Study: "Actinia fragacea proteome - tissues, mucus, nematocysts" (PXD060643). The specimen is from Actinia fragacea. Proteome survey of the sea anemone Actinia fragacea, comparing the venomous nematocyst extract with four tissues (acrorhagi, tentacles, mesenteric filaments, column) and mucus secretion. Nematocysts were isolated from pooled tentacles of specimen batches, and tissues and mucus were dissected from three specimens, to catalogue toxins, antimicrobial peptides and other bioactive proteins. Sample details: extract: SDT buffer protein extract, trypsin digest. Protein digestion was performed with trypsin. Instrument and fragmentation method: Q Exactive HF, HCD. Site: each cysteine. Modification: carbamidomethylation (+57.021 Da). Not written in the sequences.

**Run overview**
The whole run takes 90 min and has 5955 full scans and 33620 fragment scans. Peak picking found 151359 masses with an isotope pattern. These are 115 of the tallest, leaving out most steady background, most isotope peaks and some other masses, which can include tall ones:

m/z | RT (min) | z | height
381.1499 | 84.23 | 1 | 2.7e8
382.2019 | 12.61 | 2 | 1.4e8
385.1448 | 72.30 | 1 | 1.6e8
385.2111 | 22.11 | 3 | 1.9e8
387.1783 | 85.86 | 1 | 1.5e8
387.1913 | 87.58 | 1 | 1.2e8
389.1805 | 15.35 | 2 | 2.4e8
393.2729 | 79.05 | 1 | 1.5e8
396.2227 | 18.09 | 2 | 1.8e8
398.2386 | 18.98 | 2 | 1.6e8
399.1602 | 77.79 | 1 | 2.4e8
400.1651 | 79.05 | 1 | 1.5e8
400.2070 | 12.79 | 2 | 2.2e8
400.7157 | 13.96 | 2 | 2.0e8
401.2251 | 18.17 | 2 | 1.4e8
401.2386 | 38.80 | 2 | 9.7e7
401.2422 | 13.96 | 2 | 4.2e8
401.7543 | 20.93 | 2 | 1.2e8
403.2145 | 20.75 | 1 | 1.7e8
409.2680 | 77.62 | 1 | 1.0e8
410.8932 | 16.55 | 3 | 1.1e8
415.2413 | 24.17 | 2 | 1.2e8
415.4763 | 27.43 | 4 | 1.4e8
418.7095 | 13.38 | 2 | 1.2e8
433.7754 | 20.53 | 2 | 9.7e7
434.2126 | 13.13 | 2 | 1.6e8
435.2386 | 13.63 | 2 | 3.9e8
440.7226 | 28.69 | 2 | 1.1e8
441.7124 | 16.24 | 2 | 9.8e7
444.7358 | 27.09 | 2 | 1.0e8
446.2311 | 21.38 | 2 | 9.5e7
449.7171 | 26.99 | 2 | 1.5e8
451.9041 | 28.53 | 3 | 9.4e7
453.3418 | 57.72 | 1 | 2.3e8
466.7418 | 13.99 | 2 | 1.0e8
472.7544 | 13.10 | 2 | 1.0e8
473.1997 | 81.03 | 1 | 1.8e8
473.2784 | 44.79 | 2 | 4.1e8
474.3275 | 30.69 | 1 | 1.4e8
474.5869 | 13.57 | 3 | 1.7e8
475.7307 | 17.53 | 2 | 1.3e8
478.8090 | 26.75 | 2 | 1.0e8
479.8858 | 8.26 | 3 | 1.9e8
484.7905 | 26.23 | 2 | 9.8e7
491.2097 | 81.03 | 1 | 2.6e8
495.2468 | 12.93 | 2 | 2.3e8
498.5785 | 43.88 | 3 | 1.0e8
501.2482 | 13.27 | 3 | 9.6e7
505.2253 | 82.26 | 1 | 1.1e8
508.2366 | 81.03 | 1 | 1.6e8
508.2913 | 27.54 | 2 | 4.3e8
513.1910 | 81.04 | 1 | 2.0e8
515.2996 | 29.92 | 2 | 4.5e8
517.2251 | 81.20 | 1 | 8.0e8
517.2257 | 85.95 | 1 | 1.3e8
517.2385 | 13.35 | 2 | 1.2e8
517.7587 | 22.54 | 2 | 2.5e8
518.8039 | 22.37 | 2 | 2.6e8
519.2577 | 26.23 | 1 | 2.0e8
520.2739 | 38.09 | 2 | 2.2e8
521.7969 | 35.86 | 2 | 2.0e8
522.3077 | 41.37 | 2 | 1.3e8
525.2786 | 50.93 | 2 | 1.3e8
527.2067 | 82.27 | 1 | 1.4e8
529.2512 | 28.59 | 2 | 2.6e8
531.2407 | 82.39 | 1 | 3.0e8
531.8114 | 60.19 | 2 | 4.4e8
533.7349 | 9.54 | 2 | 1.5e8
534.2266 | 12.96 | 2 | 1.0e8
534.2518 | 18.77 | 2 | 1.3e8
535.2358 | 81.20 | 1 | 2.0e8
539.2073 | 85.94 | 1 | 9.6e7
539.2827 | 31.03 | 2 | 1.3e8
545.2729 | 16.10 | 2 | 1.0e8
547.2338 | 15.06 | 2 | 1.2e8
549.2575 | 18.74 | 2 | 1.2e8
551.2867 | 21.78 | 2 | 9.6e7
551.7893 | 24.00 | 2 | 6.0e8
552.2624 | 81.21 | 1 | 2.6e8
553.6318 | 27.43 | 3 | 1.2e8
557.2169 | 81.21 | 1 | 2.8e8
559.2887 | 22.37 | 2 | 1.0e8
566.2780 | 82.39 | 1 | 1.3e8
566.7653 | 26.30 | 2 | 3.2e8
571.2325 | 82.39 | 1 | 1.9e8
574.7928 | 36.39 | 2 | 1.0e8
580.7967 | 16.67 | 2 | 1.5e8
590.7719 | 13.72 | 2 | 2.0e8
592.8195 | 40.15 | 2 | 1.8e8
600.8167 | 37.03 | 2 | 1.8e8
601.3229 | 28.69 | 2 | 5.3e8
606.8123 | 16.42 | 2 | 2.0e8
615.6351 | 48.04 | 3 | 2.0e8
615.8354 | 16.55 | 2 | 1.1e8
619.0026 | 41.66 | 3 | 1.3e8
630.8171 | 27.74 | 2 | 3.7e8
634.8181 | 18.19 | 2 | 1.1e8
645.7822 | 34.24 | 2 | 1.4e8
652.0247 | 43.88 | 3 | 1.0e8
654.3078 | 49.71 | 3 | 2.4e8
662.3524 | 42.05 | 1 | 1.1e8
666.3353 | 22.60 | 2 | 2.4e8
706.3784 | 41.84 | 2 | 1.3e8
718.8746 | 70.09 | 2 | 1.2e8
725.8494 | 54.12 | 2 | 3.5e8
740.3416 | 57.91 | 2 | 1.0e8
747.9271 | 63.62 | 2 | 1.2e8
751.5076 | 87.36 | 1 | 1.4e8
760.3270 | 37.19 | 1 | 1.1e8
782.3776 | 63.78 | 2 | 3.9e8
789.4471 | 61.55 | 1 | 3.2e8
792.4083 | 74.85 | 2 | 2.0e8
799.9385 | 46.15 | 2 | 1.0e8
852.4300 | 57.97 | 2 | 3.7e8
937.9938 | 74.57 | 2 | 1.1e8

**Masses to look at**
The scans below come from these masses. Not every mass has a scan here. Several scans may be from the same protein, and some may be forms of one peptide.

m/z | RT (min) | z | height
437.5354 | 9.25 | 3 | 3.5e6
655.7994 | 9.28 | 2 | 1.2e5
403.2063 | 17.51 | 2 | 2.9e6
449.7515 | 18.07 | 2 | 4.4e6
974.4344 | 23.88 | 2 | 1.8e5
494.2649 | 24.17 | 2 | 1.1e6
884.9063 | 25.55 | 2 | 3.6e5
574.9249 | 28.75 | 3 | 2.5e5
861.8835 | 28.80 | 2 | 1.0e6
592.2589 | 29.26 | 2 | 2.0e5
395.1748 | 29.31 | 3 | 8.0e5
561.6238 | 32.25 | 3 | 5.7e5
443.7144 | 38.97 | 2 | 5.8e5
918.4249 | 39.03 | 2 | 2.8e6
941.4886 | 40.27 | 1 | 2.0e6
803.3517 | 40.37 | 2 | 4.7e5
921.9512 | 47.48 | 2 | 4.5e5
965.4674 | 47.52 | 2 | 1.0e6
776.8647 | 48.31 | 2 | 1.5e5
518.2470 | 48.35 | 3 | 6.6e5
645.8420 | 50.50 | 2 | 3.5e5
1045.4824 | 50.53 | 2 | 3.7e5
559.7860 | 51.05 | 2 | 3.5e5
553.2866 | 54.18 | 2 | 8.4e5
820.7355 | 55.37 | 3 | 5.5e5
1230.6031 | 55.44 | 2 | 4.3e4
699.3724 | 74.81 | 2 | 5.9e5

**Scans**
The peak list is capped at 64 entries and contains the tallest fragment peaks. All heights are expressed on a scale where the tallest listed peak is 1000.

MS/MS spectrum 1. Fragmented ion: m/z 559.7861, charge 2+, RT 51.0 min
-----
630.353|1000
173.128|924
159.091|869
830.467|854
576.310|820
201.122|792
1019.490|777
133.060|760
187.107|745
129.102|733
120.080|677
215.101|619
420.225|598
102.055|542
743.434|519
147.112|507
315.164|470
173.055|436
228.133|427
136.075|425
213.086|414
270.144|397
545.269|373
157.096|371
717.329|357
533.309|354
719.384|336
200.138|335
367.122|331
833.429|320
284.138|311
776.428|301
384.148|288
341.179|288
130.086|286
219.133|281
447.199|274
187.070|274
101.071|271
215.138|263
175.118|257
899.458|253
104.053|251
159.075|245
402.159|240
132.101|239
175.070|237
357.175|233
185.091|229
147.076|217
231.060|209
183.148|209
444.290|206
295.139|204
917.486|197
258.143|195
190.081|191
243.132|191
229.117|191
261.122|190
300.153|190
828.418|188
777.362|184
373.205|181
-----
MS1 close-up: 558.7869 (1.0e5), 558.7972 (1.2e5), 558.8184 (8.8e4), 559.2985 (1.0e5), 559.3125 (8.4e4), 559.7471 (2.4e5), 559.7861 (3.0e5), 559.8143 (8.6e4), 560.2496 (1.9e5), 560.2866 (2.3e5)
First choice: VGENWLCLK (prob. 0.99)
Protein: Uncharacterized protein LOC116306837 (LOC116306837, A0A6P8IZ83, Actinia tenebrosa)
Peaks accounted for:
y1 +K 147.112
y3 +CL 420.225
y4 +L 533.309
y5 +W 719.384
y6 +N 833.429
y8 +GE 1019.490
b2 +VG 157.096
y1-NH3 130.086
a2 129.102
a3 258.143
imm E 102.055
imm W 159.091

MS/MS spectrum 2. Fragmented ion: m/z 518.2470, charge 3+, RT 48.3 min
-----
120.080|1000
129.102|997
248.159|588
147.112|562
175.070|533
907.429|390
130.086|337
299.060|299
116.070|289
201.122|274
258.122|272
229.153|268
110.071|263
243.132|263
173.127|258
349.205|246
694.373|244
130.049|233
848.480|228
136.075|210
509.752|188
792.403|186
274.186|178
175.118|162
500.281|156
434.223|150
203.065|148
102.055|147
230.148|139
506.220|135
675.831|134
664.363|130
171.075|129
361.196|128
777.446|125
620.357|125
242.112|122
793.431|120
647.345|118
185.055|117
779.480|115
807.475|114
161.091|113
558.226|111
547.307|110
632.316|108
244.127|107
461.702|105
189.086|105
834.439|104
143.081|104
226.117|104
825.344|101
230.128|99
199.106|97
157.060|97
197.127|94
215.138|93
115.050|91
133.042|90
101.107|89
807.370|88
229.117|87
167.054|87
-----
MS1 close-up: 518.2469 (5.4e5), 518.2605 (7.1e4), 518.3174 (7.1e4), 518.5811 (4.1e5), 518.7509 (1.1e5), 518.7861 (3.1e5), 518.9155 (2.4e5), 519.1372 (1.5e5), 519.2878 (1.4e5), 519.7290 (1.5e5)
First choice: DSSGFEHVFLGETK (prob. 0.99)
Protein: Uridylate-specific endoribonuclease (LOC116303178, A0A6P8INY2, Actinia tenebrosa)
Peaks accounted for:
y1 +K 147.112
y2 +T 248.159
y4 +GE 434.223
y5 +L 547.307
y6 +F 694.373
y7 +V 793.431
y11^2+ 632.316
y12^2+ +S 675.831
b2 +DS 203.065
y1-H2O 129.102
y1-NH3 130.086
y2-H2O 230.148
y2-NH3^2+ 116.070
b2-H2O 185.055
a2 175.070
imm K 101.107
imm E 102.055
imm H 110.071
imm F 120.080

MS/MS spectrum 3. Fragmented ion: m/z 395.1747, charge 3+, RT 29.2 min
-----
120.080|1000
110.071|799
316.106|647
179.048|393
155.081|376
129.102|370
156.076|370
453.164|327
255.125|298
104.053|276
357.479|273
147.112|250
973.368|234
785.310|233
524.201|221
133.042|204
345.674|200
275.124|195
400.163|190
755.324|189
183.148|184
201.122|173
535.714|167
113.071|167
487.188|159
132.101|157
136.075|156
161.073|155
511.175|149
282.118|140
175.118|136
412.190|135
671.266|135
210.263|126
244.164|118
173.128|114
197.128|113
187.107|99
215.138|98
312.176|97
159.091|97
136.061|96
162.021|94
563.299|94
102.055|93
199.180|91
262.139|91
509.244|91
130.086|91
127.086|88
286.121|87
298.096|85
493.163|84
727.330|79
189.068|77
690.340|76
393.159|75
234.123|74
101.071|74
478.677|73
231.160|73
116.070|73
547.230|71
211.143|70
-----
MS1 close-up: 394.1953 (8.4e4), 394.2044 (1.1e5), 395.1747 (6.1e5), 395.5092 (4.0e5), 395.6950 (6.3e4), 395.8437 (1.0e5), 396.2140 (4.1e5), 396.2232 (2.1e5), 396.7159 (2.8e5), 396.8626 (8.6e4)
First choice: LPGMNFAHHC (prob. 0.99)
Protein: chitinase (LOC116287430, A0A6P8H3E3, Actinia tenebrosa)
Peaks accounted for:
y1 +C 179.048
y2 +H 316.106
y3 +H 453.164
y4 +A 524.201
y5 +F 671.266
y6 +N 785.310
y6^2+ 393.159
y8 +GM 973.368
y8^2+ 487.188
y9^2+ +P 535.714
y9^3+ 357.479
b2 +LP 211.143
y2-H2O 298.096
y8-NH3^2+ 478.677
a2 183.148
internal PG-CO 127.086
internal PG 155.081
internal GM-CO 161.073
internal GM 189.068
internal HH 275.124
internal PGM 286.121
internal PGMN 400.163
internal PGMNF 547.230
imm M 104.053
imm H 110.071
imm F 120.080
imm C(cam) 133.042

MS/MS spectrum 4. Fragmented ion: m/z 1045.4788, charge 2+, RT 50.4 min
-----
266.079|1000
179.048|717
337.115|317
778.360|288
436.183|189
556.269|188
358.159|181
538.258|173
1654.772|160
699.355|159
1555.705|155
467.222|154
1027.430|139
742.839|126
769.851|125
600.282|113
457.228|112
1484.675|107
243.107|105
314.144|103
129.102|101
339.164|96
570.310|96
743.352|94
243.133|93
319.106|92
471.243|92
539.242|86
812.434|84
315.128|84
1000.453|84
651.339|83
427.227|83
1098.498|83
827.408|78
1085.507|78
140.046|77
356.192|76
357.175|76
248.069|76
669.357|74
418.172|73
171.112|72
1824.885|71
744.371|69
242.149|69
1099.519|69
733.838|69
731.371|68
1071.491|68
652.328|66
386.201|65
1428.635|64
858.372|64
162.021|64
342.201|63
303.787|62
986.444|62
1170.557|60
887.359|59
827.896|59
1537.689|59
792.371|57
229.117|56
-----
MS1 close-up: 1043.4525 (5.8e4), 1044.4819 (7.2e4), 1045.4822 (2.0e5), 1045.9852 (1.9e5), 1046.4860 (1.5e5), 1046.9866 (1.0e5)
First choice: ELNQALQDADKEEAVVASC (prob. 0.90)
Protein: Death-associated protein kinase 3-like (LOC116288077, A0A6P8H5A6, Actinia tenebrosa)
Peaks accounted for:
y1 +C 179.048
y2 +S 266.079
y3 +A 337.115
y4 +V 436.183
b2 +EL 243.133
b3 +N 357.175
b5 +QA 556.269
b6 +L 669.357
b10 1098.498
b13 +KEE 1484.675
b13^2+ 742.839
b14 +A 1555.705
b14^2+ 778.360
b15 +V 1654.772
b15^2+ 827.896
b17 +VA 1824.885
y2-H2O 248.069
y3-H2O 319.106
y4-H2O 418.172
b3-H2O 339.164
b4-H2O 467.222
b5-H2O 538.258
b5-NH3 539.242
b6-H2O 651.339
b6-NH3 652.328
b13-H2O^2+ 733.838
b14-H2O 1537.689
b14-NH3^2+ 769.851
internal AV 171.112
internal LQ 242.149
internal NQ 243.107
internal NQA 314.144
internal QDA 315.128
internal LNQ 356.192
internal LNQA 427.227

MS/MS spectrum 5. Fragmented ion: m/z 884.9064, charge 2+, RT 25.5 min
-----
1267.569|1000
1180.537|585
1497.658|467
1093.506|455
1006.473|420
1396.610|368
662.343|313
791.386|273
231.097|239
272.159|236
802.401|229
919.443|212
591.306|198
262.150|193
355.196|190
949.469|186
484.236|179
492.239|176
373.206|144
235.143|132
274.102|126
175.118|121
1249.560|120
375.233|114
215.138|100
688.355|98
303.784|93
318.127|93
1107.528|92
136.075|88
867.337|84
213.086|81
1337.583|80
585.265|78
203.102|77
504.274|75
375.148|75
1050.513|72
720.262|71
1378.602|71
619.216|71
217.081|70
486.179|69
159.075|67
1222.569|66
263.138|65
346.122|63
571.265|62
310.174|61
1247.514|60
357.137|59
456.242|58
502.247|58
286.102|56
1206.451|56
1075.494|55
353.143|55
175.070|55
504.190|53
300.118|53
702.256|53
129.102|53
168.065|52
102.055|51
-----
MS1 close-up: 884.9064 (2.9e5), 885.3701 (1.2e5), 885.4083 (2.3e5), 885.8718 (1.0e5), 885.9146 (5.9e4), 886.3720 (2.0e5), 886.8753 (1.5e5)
First choice: TGITESSSSQEASEISR (prob. 0.99)
Protein: Uridylate-specific endoribonuclease (LOC116303178, A0A6P8INY2, Actinia tenebrosa)
Peaks accounted for:
y1 +R 175.118
y2 +S 262.150
y3 +I 375.233
y4 +E 504.274
y5 +S 591.306
y6 +A 662.343
y7 +E 791.386
y8 +Q 919.443
y9 +S 1006.473
y10 +S 1093.506
y11 +S 1180.537
y12 +S 1267.569
y13 +E 1396.610
y14 +T 1497.658
b2 +TG 159.075
b3 +I 272.159
b4 +T 373.206
b5 +E 502.247
y10-H2O 1075.494
y12-H2O 1249.560
y13-H2O 1378.602
b4-H2O 355.196
b5-H2O 484.236
b6-H2O 571.265
internal SS 175.070
internal TE-CO 203.102
internal TE-H2O 213.086
internal IT 215.138
internal ES 217.081
internal TE 231.097
internal TES-H2O 300.118
internal TES 318.127
imm E 102.055

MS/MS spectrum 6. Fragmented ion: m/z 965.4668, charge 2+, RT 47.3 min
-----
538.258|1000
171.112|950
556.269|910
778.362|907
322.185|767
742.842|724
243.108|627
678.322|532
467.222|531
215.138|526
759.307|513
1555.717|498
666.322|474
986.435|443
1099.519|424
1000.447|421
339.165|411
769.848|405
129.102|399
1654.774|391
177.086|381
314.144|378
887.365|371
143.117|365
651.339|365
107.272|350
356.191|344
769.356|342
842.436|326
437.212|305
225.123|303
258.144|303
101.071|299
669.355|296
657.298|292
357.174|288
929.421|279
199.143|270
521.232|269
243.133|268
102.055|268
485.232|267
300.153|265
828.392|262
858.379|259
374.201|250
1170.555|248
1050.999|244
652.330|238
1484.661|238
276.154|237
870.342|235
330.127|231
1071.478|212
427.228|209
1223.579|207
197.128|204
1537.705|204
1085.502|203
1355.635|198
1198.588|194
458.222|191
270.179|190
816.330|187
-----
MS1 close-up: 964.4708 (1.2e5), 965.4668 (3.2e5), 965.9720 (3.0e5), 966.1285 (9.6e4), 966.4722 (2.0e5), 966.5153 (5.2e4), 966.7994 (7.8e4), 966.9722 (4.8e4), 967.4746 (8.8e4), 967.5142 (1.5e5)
Against scan 4, the neutral mass is about 160.02 Da lighter. Shared peaks include scan 4's b2, b3, b5, b6, b13^2+, b14, b14^2+ and b15. Moved by the same mass: scan 4's y3 to 177.086 (y2 here), y4 to 276.154 (y3 here).
First choice: ELNQALQDADKEEAVVAS (prob. 0.99)
Protein: Death-associated protein kinase 3-like (LOC116288077, A0A6P8H5A6, Actinia tenebrosa)
Peaks accounted for:
y2 +AS 177.086
y3 +V 276.154
b2 +EL 243.133
b3 +N 357.174
b4 +Q 485.232
b5 +A 556.269
b6 +L 669.355
b12 1355.635
b12^2+ 678.322
b13^2+ +E 742.842
b14 +A 1555.717
b14^2+ 778.362
b15 +V 1654.774
y3-H2O 258.144
b2-H2O 225.123
b3-H2O 339.165
b4-H2O 467.222
b5-H2O 538.258
b6-H2O 651.339
b6-NH3 652.330
b14-H2O 1537.705
b14-H2O^2+ 769.356
b14-NH3^2+ 769.848
a1 102.055
a2 215.138
internal AV-CO 143.117
internal AV 171.112
internal VV 199.143
internal NQ 243.108
internal AVV 270.179
internal EAV 300.153
internal NQA 314.144
internal EEA 330.127
internal LNQ 356.191
internal LNQA 427.228
internal KEEA 458.222
imm Q 101.071

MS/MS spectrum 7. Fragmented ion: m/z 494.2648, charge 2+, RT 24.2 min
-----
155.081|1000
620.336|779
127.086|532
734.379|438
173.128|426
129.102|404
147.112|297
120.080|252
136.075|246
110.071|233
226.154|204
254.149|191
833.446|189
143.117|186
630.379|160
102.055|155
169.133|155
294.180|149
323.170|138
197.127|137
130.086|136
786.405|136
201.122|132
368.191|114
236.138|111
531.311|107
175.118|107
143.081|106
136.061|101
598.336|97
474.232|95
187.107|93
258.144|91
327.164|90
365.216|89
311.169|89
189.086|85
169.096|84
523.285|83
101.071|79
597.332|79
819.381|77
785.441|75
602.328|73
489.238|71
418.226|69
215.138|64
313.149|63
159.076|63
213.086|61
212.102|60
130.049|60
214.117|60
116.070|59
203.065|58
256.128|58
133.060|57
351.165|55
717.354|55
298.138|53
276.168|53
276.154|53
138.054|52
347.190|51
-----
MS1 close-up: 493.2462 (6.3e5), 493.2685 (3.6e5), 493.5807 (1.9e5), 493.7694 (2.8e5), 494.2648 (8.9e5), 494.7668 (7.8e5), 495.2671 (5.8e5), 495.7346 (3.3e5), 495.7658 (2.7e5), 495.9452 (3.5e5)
First choice: GPVNPGTAFK (prob. 0.99)
Protein: chitinase (LOC116287430, A0A6P8H3E3, Actinia tenebrosa)
Peaks accounted for:
y1 +K 147.112
y2 +F 294.180
y3 +A 365.216
y5 +GT 523.285
y6 +P 620.336
y7 +N 734.379
y8 +V 833.446
b2 +GP 155.081
b3 +V 254.149
b4 +N 368.191
y1-H2O 129.102
y1-NH3 130.086
y2-H2O 276.168
y6-H2O 602.328
y7-NH3 717.354
b3-H2O 236.138
b4-NH3 351.165
a2 127.086
a3 226.154
internal GT 159.076
internal PV-CO 169.133
internal PV 197.127
internal NP 212.102
internal VN 214.117
internal PGT 256.128
internal PVN 311.169
internal PGTA 327.164
internal PGTAF 474.232
imm F 120.080

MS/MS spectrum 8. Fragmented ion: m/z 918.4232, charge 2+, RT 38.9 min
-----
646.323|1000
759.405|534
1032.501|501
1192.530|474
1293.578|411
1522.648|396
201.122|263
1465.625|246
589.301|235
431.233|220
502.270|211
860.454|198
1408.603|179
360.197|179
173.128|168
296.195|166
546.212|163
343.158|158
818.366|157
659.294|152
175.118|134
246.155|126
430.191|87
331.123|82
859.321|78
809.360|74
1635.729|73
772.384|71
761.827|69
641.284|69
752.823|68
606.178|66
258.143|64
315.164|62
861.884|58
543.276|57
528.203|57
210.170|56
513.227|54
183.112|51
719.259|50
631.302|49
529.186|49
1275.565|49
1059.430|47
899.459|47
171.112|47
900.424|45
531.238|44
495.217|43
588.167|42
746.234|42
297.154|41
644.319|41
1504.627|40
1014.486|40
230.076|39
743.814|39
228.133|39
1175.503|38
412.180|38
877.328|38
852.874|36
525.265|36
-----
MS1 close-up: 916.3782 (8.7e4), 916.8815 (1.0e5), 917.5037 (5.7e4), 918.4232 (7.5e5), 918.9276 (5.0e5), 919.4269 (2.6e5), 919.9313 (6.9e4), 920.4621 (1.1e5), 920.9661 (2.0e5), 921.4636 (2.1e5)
First choice: ISLGGDTCDGTLGSAANAR (prob. 0.99)
Protein: chitinase (LOC116287430, A0A6P8H3E3, Actinia tenebrosa)
Peaks accounted for:
y1 +R 175.118
y2 +A 246.155
y3 +N 360.197
y4 +A 431.233
y5 +A 502.270
y6 +S 589.301
y7 +G 646.323
y8 +L 759.405
y9 +T 860.454
y11 +DG 1032.501
y12 +C 1192.530
y13 +T 1293.578
y14 +D 1408.603
y15 +G 1465.625
y16 +G 1522.648
y16^2+ 761.827
y17 +L 1635.729
y17^2+ 818.366
y18^2+ +S 861.884
b2 +IS 201.122
b6 543.276
b7 +T 644.319
y10-H2O 899.459
y11-H2O 1014.486
y12-NH3 1175.503
y13-H2O 1275.565
y16-H2O 1504.627
y16-H2O^2+ 752.823
y17-H2O^2+ 809.360
y18-H2O^2+ 852.874
b2-H2O 183.112
b3-H2O 296.195
b6-H2O 525.265
b11-H2O 1059.430
a2 173.128
internal LG 171.112
internal LGG 228.133
internal GGD 230.076
internal SLG 258.143
internal SLGG 315.164
internal GGDT 331.123
internal LGGD 343.158

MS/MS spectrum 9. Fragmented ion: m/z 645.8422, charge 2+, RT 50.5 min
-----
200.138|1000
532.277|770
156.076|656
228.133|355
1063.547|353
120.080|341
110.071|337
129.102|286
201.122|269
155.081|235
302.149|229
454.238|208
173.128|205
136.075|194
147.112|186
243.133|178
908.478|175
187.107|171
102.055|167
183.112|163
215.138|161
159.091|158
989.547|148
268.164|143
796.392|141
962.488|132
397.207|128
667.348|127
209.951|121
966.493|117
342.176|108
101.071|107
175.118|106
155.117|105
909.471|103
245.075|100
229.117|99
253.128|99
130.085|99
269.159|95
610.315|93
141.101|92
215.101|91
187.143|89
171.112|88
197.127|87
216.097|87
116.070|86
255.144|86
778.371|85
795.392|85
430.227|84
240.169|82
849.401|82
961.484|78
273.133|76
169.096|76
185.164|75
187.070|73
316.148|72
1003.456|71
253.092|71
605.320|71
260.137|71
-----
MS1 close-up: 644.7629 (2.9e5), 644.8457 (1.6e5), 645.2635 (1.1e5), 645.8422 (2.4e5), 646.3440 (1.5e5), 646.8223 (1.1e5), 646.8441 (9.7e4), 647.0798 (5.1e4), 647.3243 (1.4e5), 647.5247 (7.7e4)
First choice: NIPGIENVANLH (prob. 0.99)
Protein: Uncharacterized protein LOC116302625 (LOC116302625, A0A6P8IM05, Actinia tenebrosa)
Peaks accounted for:
y1 +H 156.076
y2 +L 269.159
y4 +AN 454.238
y6 +NV 667.348
y7 +E 796.392
y8 +I 909.471
y9 +G 966.493
y10 +P 1063.547
y10^2+ 532.277
b2 +NI 228.133
b9 908.478
a2 200.138
internal PG 155.081
internal GI 171.112
internal IE-CO 215.138
internal IE 243.133
internal IPG 268.164
internal PGIE 397.207
internal PGIENV 610.315
imm E 102.055
imm H 110.071

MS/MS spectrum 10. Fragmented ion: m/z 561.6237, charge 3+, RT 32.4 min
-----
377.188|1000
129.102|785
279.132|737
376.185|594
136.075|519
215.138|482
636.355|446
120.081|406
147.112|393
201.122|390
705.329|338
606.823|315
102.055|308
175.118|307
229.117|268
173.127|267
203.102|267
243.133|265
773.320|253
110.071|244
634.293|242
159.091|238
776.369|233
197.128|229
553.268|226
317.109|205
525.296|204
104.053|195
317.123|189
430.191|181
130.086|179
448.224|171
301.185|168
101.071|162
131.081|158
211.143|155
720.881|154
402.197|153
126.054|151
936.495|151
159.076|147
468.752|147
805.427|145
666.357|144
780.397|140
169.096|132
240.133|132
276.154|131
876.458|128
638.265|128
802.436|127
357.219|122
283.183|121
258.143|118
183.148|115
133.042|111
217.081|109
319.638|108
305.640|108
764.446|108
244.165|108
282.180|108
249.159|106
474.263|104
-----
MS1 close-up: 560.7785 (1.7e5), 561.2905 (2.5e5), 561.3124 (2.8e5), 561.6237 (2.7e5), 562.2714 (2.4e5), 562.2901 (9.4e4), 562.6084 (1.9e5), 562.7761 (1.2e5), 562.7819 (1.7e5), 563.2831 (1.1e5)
First choice: KDCPHVESLVAGIEK at M+1 (prob. 0.50)
Protein: Uncharacterized protein LOC116306837 (LOC116306837, A0A6P8IZ83, Actinia tenebrosa), if the peptide is right
Peaks accounted for:
y1 +K 147.112
y2 +E 276.154
b5 638.265
b5^2+ 319.638
y1-H2O 129.102
y1-NH3 130.086
y2-H2O 258.143
imm E 102.055
imm H 110.071
imm C(cam) 133.042

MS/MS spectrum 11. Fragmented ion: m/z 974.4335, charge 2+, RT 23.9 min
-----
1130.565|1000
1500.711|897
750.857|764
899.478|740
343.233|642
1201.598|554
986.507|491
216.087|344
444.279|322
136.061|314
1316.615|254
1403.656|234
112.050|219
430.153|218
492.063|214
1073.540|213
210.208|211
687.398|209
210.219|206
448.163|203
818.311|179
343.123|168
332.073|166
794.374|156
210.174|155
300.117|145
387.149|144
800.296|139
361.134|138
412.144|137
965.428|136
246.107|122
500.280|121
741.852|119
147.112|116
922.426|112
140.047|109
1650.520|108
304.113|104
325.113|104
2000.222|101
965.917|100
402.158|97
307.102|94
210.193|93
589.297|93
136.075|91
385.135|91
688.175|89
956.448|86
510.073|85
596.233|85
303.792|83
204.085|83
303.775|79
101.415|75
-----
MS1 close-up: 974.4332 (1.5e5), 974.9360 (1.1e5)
First choice: unassigned

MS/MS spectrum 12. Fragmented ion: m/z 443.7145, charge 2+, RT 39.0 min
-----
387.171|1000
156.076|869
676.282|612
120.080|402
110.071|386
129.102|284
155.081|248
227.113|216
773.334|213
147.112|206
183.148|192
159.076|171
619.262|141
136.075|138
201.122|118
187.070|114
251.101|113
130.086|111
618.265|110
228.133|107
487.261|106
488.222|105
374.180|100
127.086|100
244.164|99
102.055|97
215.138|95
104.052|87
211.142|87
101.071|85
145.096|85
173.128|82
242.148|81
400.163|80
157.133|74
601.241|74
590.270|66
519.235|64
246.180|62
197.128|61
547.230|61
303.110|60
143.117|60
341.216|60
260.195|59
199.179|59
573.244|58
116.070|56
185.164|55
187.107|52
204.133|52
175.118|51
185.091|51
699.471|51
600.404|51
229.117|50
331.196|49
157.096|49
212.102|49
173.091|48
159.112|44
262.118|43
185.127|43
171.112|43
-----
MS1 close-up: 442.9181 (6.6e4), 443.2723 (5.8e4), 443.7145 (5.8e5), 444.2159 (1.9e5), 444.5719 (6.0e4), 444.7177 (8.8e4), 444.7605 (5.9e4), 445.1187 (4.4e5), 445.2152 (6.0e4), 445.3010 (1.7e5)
Compared with scan 3, the neutral mass is about 297.09 Da lighter. Shared peaks include that scan's b2. Shifted by that mass: that scan's y3 to 156.076 (y1 here), y4 to 227.113 (y2 here), y5 to 374.180 (y3 here), y6 to 488.222 (y4 here), y8 to 676.282 (y6 here).
First choice: LPGMNFAH (prob. 0.99)
Protein: chitinase (LOC116287430, A0A6P8H3E3, Actinia tenebrosa)
Peaks accounted for:
y1 +H 156.076
y2 +A 227.113
y3 +F 374.180
y4 +N 488.222
y5 +M 619.262
y6 +G 676.282
y7 +P 773.334
y7^2+ 387.171
b2 +LP 211.142
a2 183.148
internal PG-CO 127.086
internal PG 155.081
internal NF 262.118
internal GMN 303.110
internal PGMN 400.163
internal PGMNF 547.230
internal PGMNFA 618.265
imm M 104.052
imm H 110.071
imm F 120.080

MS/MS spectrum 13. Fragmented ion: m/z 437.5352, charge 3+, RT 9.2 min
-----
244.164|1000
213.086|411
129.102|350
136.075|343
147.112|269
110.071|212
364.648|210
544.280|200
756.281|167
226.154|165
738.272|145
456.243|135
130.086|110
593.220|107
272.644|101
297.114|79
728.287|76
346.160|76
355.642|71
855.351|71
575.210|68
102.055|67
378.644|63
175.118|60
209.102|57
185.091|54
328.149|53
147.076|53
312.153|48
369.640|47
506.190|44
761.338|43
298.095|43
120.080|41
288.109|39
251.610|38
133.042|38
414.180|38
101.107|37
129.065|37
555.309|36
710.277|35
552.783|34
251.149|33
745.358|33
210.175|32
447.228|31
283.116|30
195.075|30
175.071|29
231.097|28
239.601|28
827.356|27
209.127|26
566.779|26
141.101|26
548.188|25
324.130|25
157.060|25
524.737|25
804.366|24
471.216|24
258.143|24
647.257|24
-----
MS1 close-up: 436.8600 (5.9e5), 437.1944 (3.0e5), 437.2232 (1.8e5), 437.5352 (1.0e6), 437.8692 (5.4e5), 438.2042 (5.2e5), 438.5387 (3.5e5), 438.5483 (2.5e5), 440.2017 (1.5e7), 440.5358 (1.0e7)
First choice: AHHCSYVPDPK (prob. 0.99)
Protein: chitinase (LOC116287430, A0A6P8H3E3, Actinia tenebrosa)
Peaks accounted for:
y1 +K 147.112
y2 +P 244.164
y4 +PD 456.243
y5 +V 555.309
b2 +AH 209.102
b3 +H 346.160
b4 +C 506.190
b5 +S 593.220
b5^2+ 297.114
b6 +Y 756.281
b6^2+ 378.644
b7 +V 855.351
y1-H2O 129.102
y1-NH3 130.086
y2-H2O 226.154
b3-H2O 328.149
b5-H2O 575.210
b5-H2O^2+ 288.109
b6-H2O 738.272
b6-H2O^2+ 369.640
a6 728.287
a7 827.356
internal PD-CO 185.091
internal PD 213.086
internal HC 298.095
internal VPD 312.153
internal HCSY 548.188
imm K 101.107
imm H 110.071
imm C(cam) 133.042
imm Y 136.075

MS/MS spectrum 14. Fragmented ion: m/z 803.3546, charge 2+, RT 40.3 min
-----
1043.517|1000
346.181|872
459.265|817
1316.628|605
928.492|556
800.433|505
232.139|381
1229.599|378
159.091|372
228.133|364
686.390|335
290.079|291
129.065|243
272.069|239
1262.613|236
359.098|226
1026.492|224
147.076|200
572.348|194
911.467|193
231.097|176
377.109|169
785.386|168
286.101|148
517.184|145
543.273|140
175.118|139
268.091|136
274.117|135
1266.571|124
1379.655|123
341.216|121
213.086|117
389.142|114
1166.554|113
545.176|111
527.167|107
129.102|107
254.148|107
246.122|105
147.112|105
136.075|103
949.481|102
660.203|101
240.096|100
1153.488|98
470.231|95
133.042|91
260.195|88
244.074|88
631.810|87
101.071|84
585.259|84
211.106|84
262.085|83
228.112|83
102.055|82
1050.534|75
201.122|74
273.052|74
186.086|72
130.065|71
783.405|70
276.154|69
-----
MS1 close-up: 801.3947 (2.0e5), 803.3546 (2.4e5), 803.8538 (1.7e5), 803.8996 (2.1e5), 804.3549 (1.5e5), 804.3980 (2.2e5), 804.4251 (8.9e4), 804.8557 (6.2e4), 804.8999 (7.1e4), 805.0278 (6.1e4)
First choice: ECSWDQNNIINGR (prob. 0.99)
Protein: chitinase (LOC116287430, A0A6P8H3E3, Actinia tenebrosa)
Peaks accounted for:
y1 +R 175.118
y2 +G 232.139
y3 +N 346.181
y4 +I 459.265
y5 +I 572.348
y6 +N 686.390
y7 +N 800.433
y8 +Q 928.492
y9 +D 1043.517
y10 +W 1229.599
y11 +S 1316.628
b2 +EC 290.079
b3 +S 377.109
y7-NH3 783.405
y8-NH3 911.467
y9-NH3 1026.492
b2-H2O 272.069
b3-H2O 359.098
b4-H2O 545.176
b5-H2O 660.203
a1 102.055
a2 262.085
internal NI 228.133
internal SW-CO 246.122
internal SW 274.117
internal NII 341.216
internal SWD 389.142
internal QNNI 470.231
imm Q 101.071
imm C(cam) 133.042
imm W 159.091

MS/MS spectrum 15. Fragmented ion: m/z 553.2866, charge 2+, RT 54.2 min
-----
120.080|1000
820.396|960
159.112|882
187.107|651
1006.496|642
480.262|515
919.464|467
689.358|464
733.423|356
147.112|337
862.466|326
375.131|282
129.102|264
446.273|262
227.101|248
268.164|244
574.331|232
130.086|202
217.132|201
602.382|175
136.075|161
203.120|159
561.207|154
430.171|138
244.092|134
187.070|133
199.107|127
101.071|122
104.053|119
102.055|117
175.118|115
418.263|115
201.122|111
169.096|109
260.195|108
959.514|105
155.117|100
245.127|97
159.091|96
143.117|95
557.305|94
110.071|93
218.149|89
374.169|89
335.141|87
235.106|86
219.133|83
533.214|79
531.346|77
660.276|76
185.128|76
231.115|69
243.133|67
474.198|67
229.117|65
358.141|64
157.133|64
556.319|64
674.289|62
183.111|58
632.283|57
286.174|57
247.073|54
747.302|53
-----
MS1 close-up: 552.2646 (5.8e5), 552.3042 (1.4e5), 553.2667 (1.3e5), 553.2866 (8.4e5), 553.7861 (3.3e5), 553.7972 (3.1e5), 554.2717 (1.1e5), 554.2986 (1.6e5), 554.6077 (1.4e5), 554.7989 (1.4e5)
First choice: VSVMDQWLK (prob. 0.99)
Protein: chitinase (LOC116287430, A0A6P8H3E3, Actinia tenebrosa)
Peaks accounted for:
y1 +K 147.112
y2 +L 260.195
y3 +W 446.273
y4 +Q 574.331
y5 +D 689.358
y6 +M 820.396
y7 +V 919.464
y8 +S 1006.496
b2 +VS 187.107
b3 +V 286.174
y1-H2O 129.102
y1-NH3 130.086
y4-H2O 556.319
y4-NH3 557.305
b2-H2O 169.096
b3-H2O 268.164
a2 159.112
internal VM-CO 203.120
internal VM 231.115
internal DQ 244.092
internal MD 247.073
internal MDQ 375.131
internal DQW 430.171
internal VMDQ 474.198
internal MDQW 561.207
imm Q 101.071
imm M 104.053
imm W 159.091

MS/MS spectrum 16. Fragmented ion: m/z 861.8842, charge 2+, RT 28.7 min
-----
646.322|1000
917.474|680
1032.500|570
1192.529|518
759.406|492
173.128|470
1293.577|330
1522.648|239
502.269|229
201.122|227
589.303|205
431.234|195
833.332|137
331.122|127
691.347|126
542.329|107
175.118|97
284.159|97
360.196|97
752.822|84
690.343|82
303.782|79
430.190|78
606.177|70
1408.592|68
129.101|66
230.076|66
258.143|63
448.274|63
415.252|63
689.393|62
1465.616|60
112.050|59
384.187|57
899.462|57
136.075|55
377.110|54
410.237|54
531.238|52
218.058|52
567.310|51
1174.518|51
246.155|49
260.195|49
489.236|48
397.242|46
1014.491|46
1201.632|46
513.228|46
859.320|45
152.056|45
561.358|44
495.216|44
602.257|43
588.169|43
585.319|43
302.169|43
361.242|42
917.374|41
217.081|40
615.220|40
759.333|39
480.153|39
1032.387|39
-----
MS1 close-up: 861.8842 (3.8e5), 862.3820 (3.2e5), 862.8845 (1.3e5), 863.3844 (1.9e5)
Relative to scan 8, the neutral mass is about 113.08 Da lighter. Shared peaks include scan 8's y7, y8, y11, y12, y13, y14, y15 and y16. Shifted by that mass: that scan's b6 to 430.190 (b5 here), b7 to 531.238 (b6 here).
First choice: SLGGDTCDGTLGSAANAR (prob. 0.99)
Protein: chitinase (LOC116287430, A0A6P8H3E3, Actinia tenebrosa)
Peaks accounted for:
y1 +R 175.118
y2 +A 246.155
y3 +N 360.196
y4 +A 431.234
y5 +A 502.269
y6 +S 589.303
y7 +G 646.322
y8 +L 759.406
y10 +GT 917.474
y11 +D 1032.500
y12 +C 1192.529
y13 +T 1293.577
y14 +D 1408.592
y15 +G 1465.616
y16 +G 1522.648
b2 +SL 201.122
b3 +G 258.143
b5 +GD 430.190
b6 +T 531.238
y10-H2O 899.462
y11-H2O 1014.491
y12-H2O 1174.518
y16-H2O^2+ 752.822
b6-H2O 513.228
a2 173.128
internal DT 217.081
internal GGD 230.076
internal GGDT 331.122
internal DTC 377.110

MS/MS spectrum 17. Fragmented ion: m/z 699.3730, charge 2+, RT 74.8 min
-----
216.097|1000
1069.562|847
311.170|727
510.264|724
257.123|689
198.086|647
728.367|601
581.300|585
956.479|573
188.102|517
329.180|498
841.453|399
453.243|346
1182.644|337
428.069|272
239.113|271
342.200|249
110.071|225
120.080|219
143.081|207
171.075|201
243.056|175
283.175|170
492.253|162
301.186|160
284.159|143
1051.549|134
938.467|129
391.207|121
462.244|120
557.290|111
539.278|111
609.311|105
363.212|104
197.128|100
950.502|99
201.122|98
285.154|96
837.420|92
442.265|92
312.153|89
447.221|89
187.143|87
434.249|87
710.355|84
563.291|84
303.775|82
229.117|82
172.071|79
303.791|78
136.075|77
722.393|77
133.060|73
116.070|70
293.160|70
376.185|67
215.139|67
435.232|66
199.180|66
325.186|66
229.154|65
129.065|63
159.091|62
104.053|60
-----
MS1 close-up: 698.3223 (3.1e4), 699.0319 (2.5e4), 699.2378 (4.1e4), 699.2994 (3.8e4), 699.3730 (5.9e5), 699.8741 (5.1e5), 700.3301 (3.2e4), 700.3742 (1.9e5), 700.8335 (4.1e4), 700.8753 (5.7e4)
First choice: NTILDLFAGPVHT (prob. 0.99)
Protein: Uricase (LOC116298613, A0A6P8I6M1, Actinia tenebrosa)
Peaks accounted for:
y2 +HT 257.123
y4 +PV 453.243
y5 +G 510.264
y6 +A 581.300
y7 +F 728.367
y8 +L 841.453
y9 +D 956.479
y10 +L 1069.562
y11 +I 1182.644
b2 +NT 216.097
b3 +I 329.180
b4 +L 442.265
b5 +D 557.290
y2-H2O 239.113
y4-H2O 435.232
y5-H2O 492.253
y6-H2O 563.291
y7-H2O 710.355
y9-H2O 938.467
y10-H2O 1051.549
b2-H2O 198.086
b3-H2O 311.170
b3-NH3 312.153
b5-H2O 539.278
a2 188.102
a3 301.186
internal AG 129.065
internal TI-CO 187.143
internal PV 197.128
internal LD-CO 201.122
internal TI 215.139
internal LD 229.117
internal AGPV 325.186
internal ILD 342.200
internal DLF 376.185
internal GPVH 391.207
internal DLFA 447.221
imm H 110.071
imm F 120.080

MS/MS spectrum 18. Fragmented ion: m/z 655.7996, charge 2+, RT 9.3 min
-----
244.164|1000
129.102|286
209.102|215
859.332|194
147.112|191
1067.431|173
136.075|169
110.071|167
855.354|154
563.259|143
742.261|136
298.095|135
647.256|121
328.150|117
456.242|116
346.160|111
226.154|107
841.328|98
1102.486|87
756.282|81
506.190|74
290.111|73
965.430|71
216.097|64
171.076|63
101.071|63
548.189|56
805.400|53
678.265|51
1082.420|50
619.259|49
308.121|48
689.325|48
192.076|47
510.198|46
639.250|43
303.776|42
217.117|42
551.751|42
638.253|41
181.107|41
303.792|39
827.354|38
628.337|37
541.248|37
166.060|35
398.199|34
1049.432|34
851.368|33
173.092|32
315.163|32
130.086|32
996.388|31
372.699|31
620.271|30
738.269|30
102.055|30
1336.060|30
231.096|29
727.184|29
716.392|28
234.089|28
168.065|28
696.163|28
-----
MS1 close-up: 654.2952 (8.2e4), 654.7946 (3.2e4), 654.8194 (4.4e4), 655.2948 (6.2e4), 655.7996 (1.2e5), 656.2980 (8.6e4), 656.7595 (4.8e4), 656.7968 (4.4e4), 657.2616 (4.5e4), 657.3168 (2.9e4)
Same neutral mass as scan 13, in a different charge state and at about the same time. The peaks in common include that scan's b2, b3, b4, b6, b7, y1, y2 and y4.
First choice: AHHCSYVPDPK (prob. 0.99)
Protein: chitinase (LOC116287430, A0A6P8H3E3, Actinia tenebrosa)
Peaks accounted for:
y1 +K 147.112
y2 +P 244.164
y4 +PD 456.242
y7 +SYV 805.400
y8 +C 965.430
y9 +H 1102.486
y9^2+ 551.751
y10^2+ +H 620.271
b2 +AH 209.102
b3 +H 346.160
b4 +C 506.190
b6 +SY 756.282
b7 +V 855.354
b9 +PD 1067.431
y1-H2O 129.102
y1-NH3 130.086
y2-H2O 226.154
b3-H2O 328.150
b6-H2O 738.269
b9-H2O 1049.432
a2 181.107
a7 827.354
internal HC 298.095
internal CSYV 510.198
internal HCSY 548.189
imm H 110.071
imm Y 136.075

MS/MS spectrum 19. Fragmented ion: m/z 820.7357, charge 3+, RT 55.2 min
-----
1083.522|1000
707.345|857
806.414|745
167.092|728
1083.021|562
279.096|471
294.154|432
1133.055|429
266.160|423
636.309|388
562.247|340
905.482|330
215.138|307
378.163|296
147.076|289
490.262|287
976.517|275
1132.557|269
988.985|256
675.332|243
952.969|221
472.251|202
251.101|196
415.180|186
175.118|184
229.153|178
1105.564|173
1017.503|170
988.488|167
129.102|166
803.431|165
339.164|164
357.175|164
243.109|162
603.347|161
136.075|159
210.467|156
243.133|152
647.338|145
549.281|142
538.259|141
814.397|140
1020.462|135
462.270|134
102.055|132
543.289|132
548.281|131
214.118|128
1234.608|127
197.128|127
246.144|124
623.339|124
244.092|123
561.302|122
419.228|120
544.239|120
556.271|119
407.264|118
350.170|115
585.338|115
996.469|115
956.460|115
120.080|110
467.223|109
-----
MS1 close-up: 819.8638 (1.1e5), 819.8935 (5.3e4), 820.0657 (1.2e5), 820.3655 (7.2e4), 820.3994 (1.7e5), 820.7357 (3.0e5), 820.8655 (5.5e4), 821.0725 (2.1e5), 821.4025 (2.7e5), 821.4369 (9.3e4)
Against scan 4, this peptide measures about 370.24 Da heavier. Shared peaks include scan 4's b2, b3 and b5. Shifted by that mass: that scan's y1 to 549.281 (y4 here), y2 to 636.309 (y5 here), y3 to 707.345 (y6 here), y4 to 806.414 (y7 here).
First choice: ELNQALQDADKEEAVVASCTLR (prob. 0.99)
Protein: Death-associated protein kinase 3-like (LOC116288077, A0A6P8H5A6, Actinia tenebrosa)
Peaks accounted for:
y1 +R 175.118
y4 +CTL 549.281
y5 +S 636.309
y6 +A 707.345
y7 +V 806.414
y8 +V 905.482
y9 +A 976.517
y10 +E 1105.564
y11 +E 1234.608
y17^2+ 952.969
y18^2+ +A 988.488
b2 +EL 243.133
b3 +N 357.175
b5 +QA 556.271
b18^2+ 956.460
b3-H2O 339.164
b4-H2O 467.223
b5-H2O 538.259
a1 102.055
a2 215.138
y18^2+ M+1 988.985

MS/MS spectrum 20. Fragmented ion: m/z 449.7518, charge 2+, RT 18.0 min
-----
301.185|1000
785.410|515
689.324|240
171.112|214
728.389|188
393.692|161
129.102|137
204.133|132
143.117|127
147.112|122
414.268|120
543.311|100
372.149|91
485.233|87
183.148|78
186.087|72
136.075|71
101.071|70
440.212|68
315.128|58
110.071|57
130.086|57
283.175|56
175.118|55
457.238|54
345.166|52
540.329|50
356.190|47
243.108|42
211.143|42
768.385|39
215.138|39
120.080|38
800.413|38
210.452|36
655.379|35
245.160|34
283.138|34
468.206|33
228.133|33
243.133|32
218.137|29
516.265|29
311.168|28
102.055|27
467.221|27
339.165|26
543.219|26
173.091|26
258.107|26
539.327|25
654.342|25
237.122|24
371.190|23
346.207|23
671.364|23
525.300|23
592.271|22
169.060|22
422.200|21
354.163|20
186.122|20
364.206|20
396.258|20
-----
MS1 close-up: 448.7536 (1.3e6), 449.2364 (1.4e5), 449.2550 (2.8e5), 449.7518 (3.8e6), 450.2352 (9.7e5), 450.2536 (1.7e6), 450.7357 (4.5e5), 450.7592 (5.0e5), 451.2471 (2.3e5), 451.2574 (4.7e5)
First choice: LGGQELPGK (prob. 0.99)
Protein: chitinase (LOC116287430, A0A6P8H3E3, Actinia tenebrosa)
Peaks accounted for:
y1 +K 147.112
y2 +G 204.133
y3 +P 301.185
y4 +L 414.268
y5 +E 543.311
y6 +Q 671.364
y7 +G 728.389
y8 +G 785.410
b2 +LG 171.112
b3 +G 228.133
b4 +Q 356.190
b5 +E 485.233
y1-H2O 129.102
y1-NH3 130.086
y2-H2O 186.122
y3-H2O 283.175
y4-H2O 396.258
y5-H2O 525.300
y6-NH3 654.342
y8-NH3 768.385
b4-NH3 339.165
b5-H2O 467.221
b5-NH3 468.206
a2 143.117
a5 457.238
internal LP-CO 183.148
internal GQ 186.087
internal LP 211.143
internal EL-CO 215.138
internal GGQ 243.108
internal EL 243.133
internal QE 258.107
internal GQE 315.128
internal QEL 371.190
internal GGQE 372.149
imm Q 101.071
imm E 102.055

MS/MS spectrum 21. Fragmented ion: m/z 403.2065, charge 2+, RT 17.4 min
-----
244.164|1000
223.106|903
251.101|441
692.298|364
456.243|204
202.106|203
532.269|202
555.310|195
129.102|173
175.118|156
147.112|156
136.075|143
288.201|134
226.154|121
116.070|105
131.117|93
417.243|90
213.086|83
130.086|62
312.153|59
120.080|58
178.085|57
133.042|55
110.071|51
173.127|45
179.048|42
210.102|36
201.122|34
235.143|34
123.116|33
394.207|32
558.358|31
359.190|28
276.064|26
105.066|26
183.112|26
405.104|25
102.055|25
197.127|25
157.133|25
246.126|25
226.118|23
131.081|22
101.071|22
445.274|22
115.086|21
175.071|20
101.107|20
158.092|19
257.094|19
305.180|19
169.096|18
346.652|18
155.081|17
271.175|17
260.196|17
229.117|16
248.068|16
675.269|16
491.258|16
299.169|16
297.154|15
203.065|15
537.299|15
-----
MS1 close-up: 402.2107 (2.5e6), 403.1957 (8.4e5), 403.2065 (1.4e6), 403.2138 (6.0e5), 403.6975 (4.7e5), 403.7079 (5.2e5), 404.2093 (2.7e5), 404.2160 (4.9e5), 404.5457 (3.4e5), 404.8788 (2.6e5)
Against scan 13, the neutral mass is about 505.19 Da lighter. The peaks in common include that scan's y1, y2, y4 and y5. Shifted by that mass: scan 13's b6 to 251.101 (b2 here).
First choice: SYVPDPK (prob. 0.98)
Protein: chitinase (LOC116287430, A0A6P8H3E3, Actinia tenebrosa)
Peaks accounted for:
y1 +K 147.112
y2 +P 244.164
y3 +D 359.190
y4 +P 456.243
y5 +V 555.310
b2 +SY 251.101
y1-H2O 129.102
y1-NH3 130.086
y2-H2O 226.154
y5-H2O 537.299
a2 223.106
internal VP 197.127
internal PD 213.086
internal VPD 312.153
imm K 101.107
imm Y 136.075

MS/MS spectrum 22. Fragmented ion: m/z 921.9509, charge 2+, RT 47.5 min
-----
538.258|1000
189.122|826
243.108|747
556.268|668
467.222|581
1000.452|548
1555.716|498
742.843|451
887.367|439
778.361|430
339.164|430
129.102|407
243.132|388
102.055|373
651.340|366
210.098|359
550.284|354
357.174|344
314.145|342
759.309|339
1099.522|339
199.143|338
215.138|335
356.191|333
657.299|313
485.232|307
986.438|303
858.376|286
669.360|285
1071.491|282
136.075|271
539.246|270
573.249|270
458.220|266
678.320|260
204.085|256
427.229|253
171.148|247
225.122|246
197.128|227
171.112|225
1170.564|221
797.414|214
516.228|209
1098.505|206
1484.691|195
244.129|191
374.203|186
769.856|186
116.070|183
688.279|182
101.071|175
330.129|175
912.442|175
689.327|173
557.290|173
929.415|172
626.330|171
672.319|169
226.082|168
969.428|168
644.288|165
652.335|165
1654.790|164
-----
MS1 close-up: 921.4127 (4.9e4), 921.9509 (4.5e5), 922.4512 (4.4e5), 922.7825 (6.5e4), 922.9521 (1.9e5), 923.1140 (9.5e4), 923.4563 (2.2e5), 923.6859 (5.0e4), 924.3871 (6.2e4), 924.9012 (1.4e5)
Against scan 6, the neutral mass is about 87.03 Da lighter. The two peak together, so the shorter may have broken off the longer in the ion source. Recurring here: scan 6's b4, b5, b6, b12^2+, b13^2+, b14, b14^2+ and b15. Shifted by that mass: scan 6's y3 to 189.122 (y2 here).
First choice: ELNQALQDADKEEAVVA (prob. 0.99)
Protein: Death-associated protein kinase 3-like (LOC116288077, A0A6P8H5A6, Actinia tenebrosa)
Peaks accounted for:
y2 +VA 189.122
b2 +EL 243.132
b3 +N 357.174
b4 +Q 485.232
b5 +A 556.268
b6 +L 669.360
b7 +Q 797.414
b8 +D 912.442
b10 +AD 1098.505
b12^2+ +KE 678.320
b13 +E 1484.691
b13^2+ 742.843
b14 +A 1555.716
b14^2+ 778.361
b15 +V 1654.790
y2-H2O 171.112
b2-H2O 225.122
b3-H2O 339.164
b4-H2O 467.222
b5-H2O 538.258
b5-NH3 539.246
b6-H2O 651.340
b6-NH3 652.335
b14-NH3^2+ 769.856
a1 102.055
a2 215.138
internal VV-CO 171.148
internal VV 199.143
internal NQ 243.108
internal DK 244.129
internal NQA 314.145
internal EEA 330.129
internal LNQ 356.191
internal LNQA 427.229
internal KEEA 458.220
imm Q 101.071

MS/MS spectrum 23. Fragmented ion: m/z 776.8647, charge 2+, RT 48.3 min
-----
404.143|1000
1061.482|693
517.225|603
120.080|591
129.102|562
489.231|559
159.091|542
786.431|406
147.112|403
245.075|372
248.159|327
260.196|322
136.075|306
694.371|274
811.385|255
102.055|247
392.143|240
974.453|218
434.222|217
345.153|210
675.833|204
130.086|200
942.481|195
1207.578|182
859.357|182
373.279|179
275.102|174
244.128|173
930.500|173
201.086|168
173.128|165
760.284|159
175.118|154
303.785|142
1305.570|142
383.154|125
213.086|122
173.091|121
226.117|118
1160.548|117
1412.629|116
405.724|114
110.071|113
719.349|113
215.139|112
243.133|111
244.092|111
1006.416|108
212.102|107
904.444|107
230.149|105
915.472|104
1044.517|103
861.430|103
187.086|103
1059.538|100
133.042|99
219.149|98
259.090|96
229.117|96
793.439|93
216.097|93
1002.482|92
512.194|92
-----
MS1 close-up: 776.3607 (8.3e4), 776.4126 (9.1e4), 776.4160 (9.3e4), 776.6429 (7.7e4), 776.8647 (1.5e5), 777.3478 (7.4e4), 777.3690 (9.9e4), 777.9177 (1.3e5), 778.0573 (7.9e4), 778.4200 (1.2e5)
Same neutral mass as scan 2, at another charge and at about the same time. The peaks in common include scan 2's y1, y2, y4, y6, y7 and y12^2+.
First choice: DSSGFEHVFLGETK (prob. 0.99)
Protein: Uridylate-specific endoribonuclease (LOC116303178, A0A6P8INY2, Actinia tenebrosa)
Peaks accounted for:
y1 +K 147.112
y2 +T 248.159
y4 +GE 434.222
y6 +FL 694.371
y7 +V 793.439
y8 +H 930.500
y9 +E 1059.538
y12^2+ +SGF 675.833
y13^2+ +S 719.349
b7 760.284
b8 +V 859.357
b9 +F 1006.416
b12 +LGE 1305.570
y1-H2O 129.102
y1-NH3 130.086
y2-H2O 230.149
imm E 102.055
imm H 110.071
imm F 120.080

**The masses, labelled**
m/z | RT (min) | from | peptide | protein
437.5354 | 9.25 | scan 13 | AHHCSYVPDPK | chitinase (A0A6P8H3E3)
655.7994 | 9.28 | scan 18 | AHHCSYVPDPK | chitinase (A0A6P8H3E3)
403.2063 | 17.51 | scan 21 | SYVPDPK | chitinase (A0A6P8H3E3)
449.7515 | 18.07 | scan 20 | LGGQELPGK | chitinase (A0A6P8H3E3)
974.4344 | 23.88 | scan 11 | unassigned | -
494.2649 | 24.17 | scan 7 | GPVNPGTAFK | chitinase (A0A6P8H3E3)
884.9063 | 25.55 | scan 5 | TGITESSSSQEASEISR | Uridylate-specific endoribonuclease (A0A6P8INY2)
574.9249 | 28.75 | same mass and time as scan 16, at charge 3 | SLGGDTCDGTLGSAANAR | chitinase (A0A6P8H3E3)
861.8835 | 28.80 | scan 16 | SLGGDTCDGTLGSAANAR | chitinase (A0A6P8H3E3)
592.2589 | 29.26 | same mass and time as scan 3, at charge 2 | LPGMNFAHHC | chitinase (A0A6P8H3E3)
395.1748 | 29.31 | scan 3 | LPGMNFAHHC | chitinase (A0A6P8H3E3)
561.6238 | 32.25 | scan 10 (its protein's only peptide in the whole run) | KDCPHVESLVAGIEK at M+1 (only a guess) | Uncharacterized protein LOC116306837 (A0A6P8IZ83), if the peptide is right (rests on one peptide)
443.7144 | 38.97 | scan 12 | LPGMNFAH | chitinase (A0A6P8H3E3)
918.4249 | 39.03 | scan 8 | ISLGGDTCDGTLGSAANAR | chitinase (A0A6P8H3E3)
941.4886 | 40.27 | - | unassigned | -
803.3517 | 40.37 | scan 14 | ECSWDQNNIINGR | chitinase (A0A6P8H3E3)
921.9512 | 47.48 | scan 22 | ELNQALQDADKEEAVVA | Death-associated protein kinase 3-like (A0A6P8H5A6)
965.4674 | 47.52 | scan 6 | ELNQALQDADKEEAVVAS | Death-associated protein kinase 3-like (A0A6P8H5A6)
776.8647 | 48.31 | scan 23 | DSSGFEHVFLGETK | Uridylate-specific endoribonuclease (A0A6P8INY2)
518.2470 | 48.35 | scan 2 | DSSGFEHVFLGETK | Uridylate-specific endoribonuclease (A0A6P8INY2)
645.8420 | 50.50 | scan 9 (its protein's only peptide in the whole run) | NIPGIENVANLH | Uncharacterized protein LOC116302625 (A0A6P8IM05) (rests on one peptide)
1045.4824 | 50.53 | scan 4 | ELNQALQDADKEEAVVASC | Death-associated protein kinase 3-like (A0A6P8H5A6)
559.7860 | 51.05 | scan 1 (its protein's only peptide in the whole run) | VGENWLCLK | Uncharacterized protein LOC116306837 (A0A6P8IZ83) (rests on one peptide)
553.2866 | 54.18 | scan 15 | VSVMDQWLK | chitinase (A0A6P8H3E3)
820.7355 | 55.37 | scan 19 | ELNQALQDADKEEAVVASCTLR | Death-associated protein kinase 3-like (A0A6P8H5A6)
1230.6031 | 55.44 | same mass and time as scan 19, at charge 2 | ELNQALQDADKEEAVVASCTLR | Death-associated protein kinase 3-like (A0A6P8H5A6)
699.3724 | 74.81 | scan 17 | NTILDLFAGPVHT | Uricase (A0A6P8I6M1)

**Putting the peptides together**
- Scans 2, 5 and 23: 2 peptides of Uridylate-specific endoribonuclease (LOC116303178, A0A6P8INY2, Actinia tenebrosa). These scans cover residues 99-115 and 165-178 of its 290 residues.
- Scans 3, 7, 8, 12, 13, 14, 15, 16, 18, 20 and 21: 10 peptides of chitinase (LOC116287430, A0A6P8H3E3, Actinia tenebrosa). These scans cover residues 86-102, 128-146, 157-165, 223-232, 258-266 and 320-332 of its 442 residues.
- Scans 4, 6, 19 and 22: 4 peptides of Death-associated protein kinase 3-like (LOC116288077, A0A6P8H5A6, Actinia tenebrosa). These scans cover residues 297-318 of its 333 residues.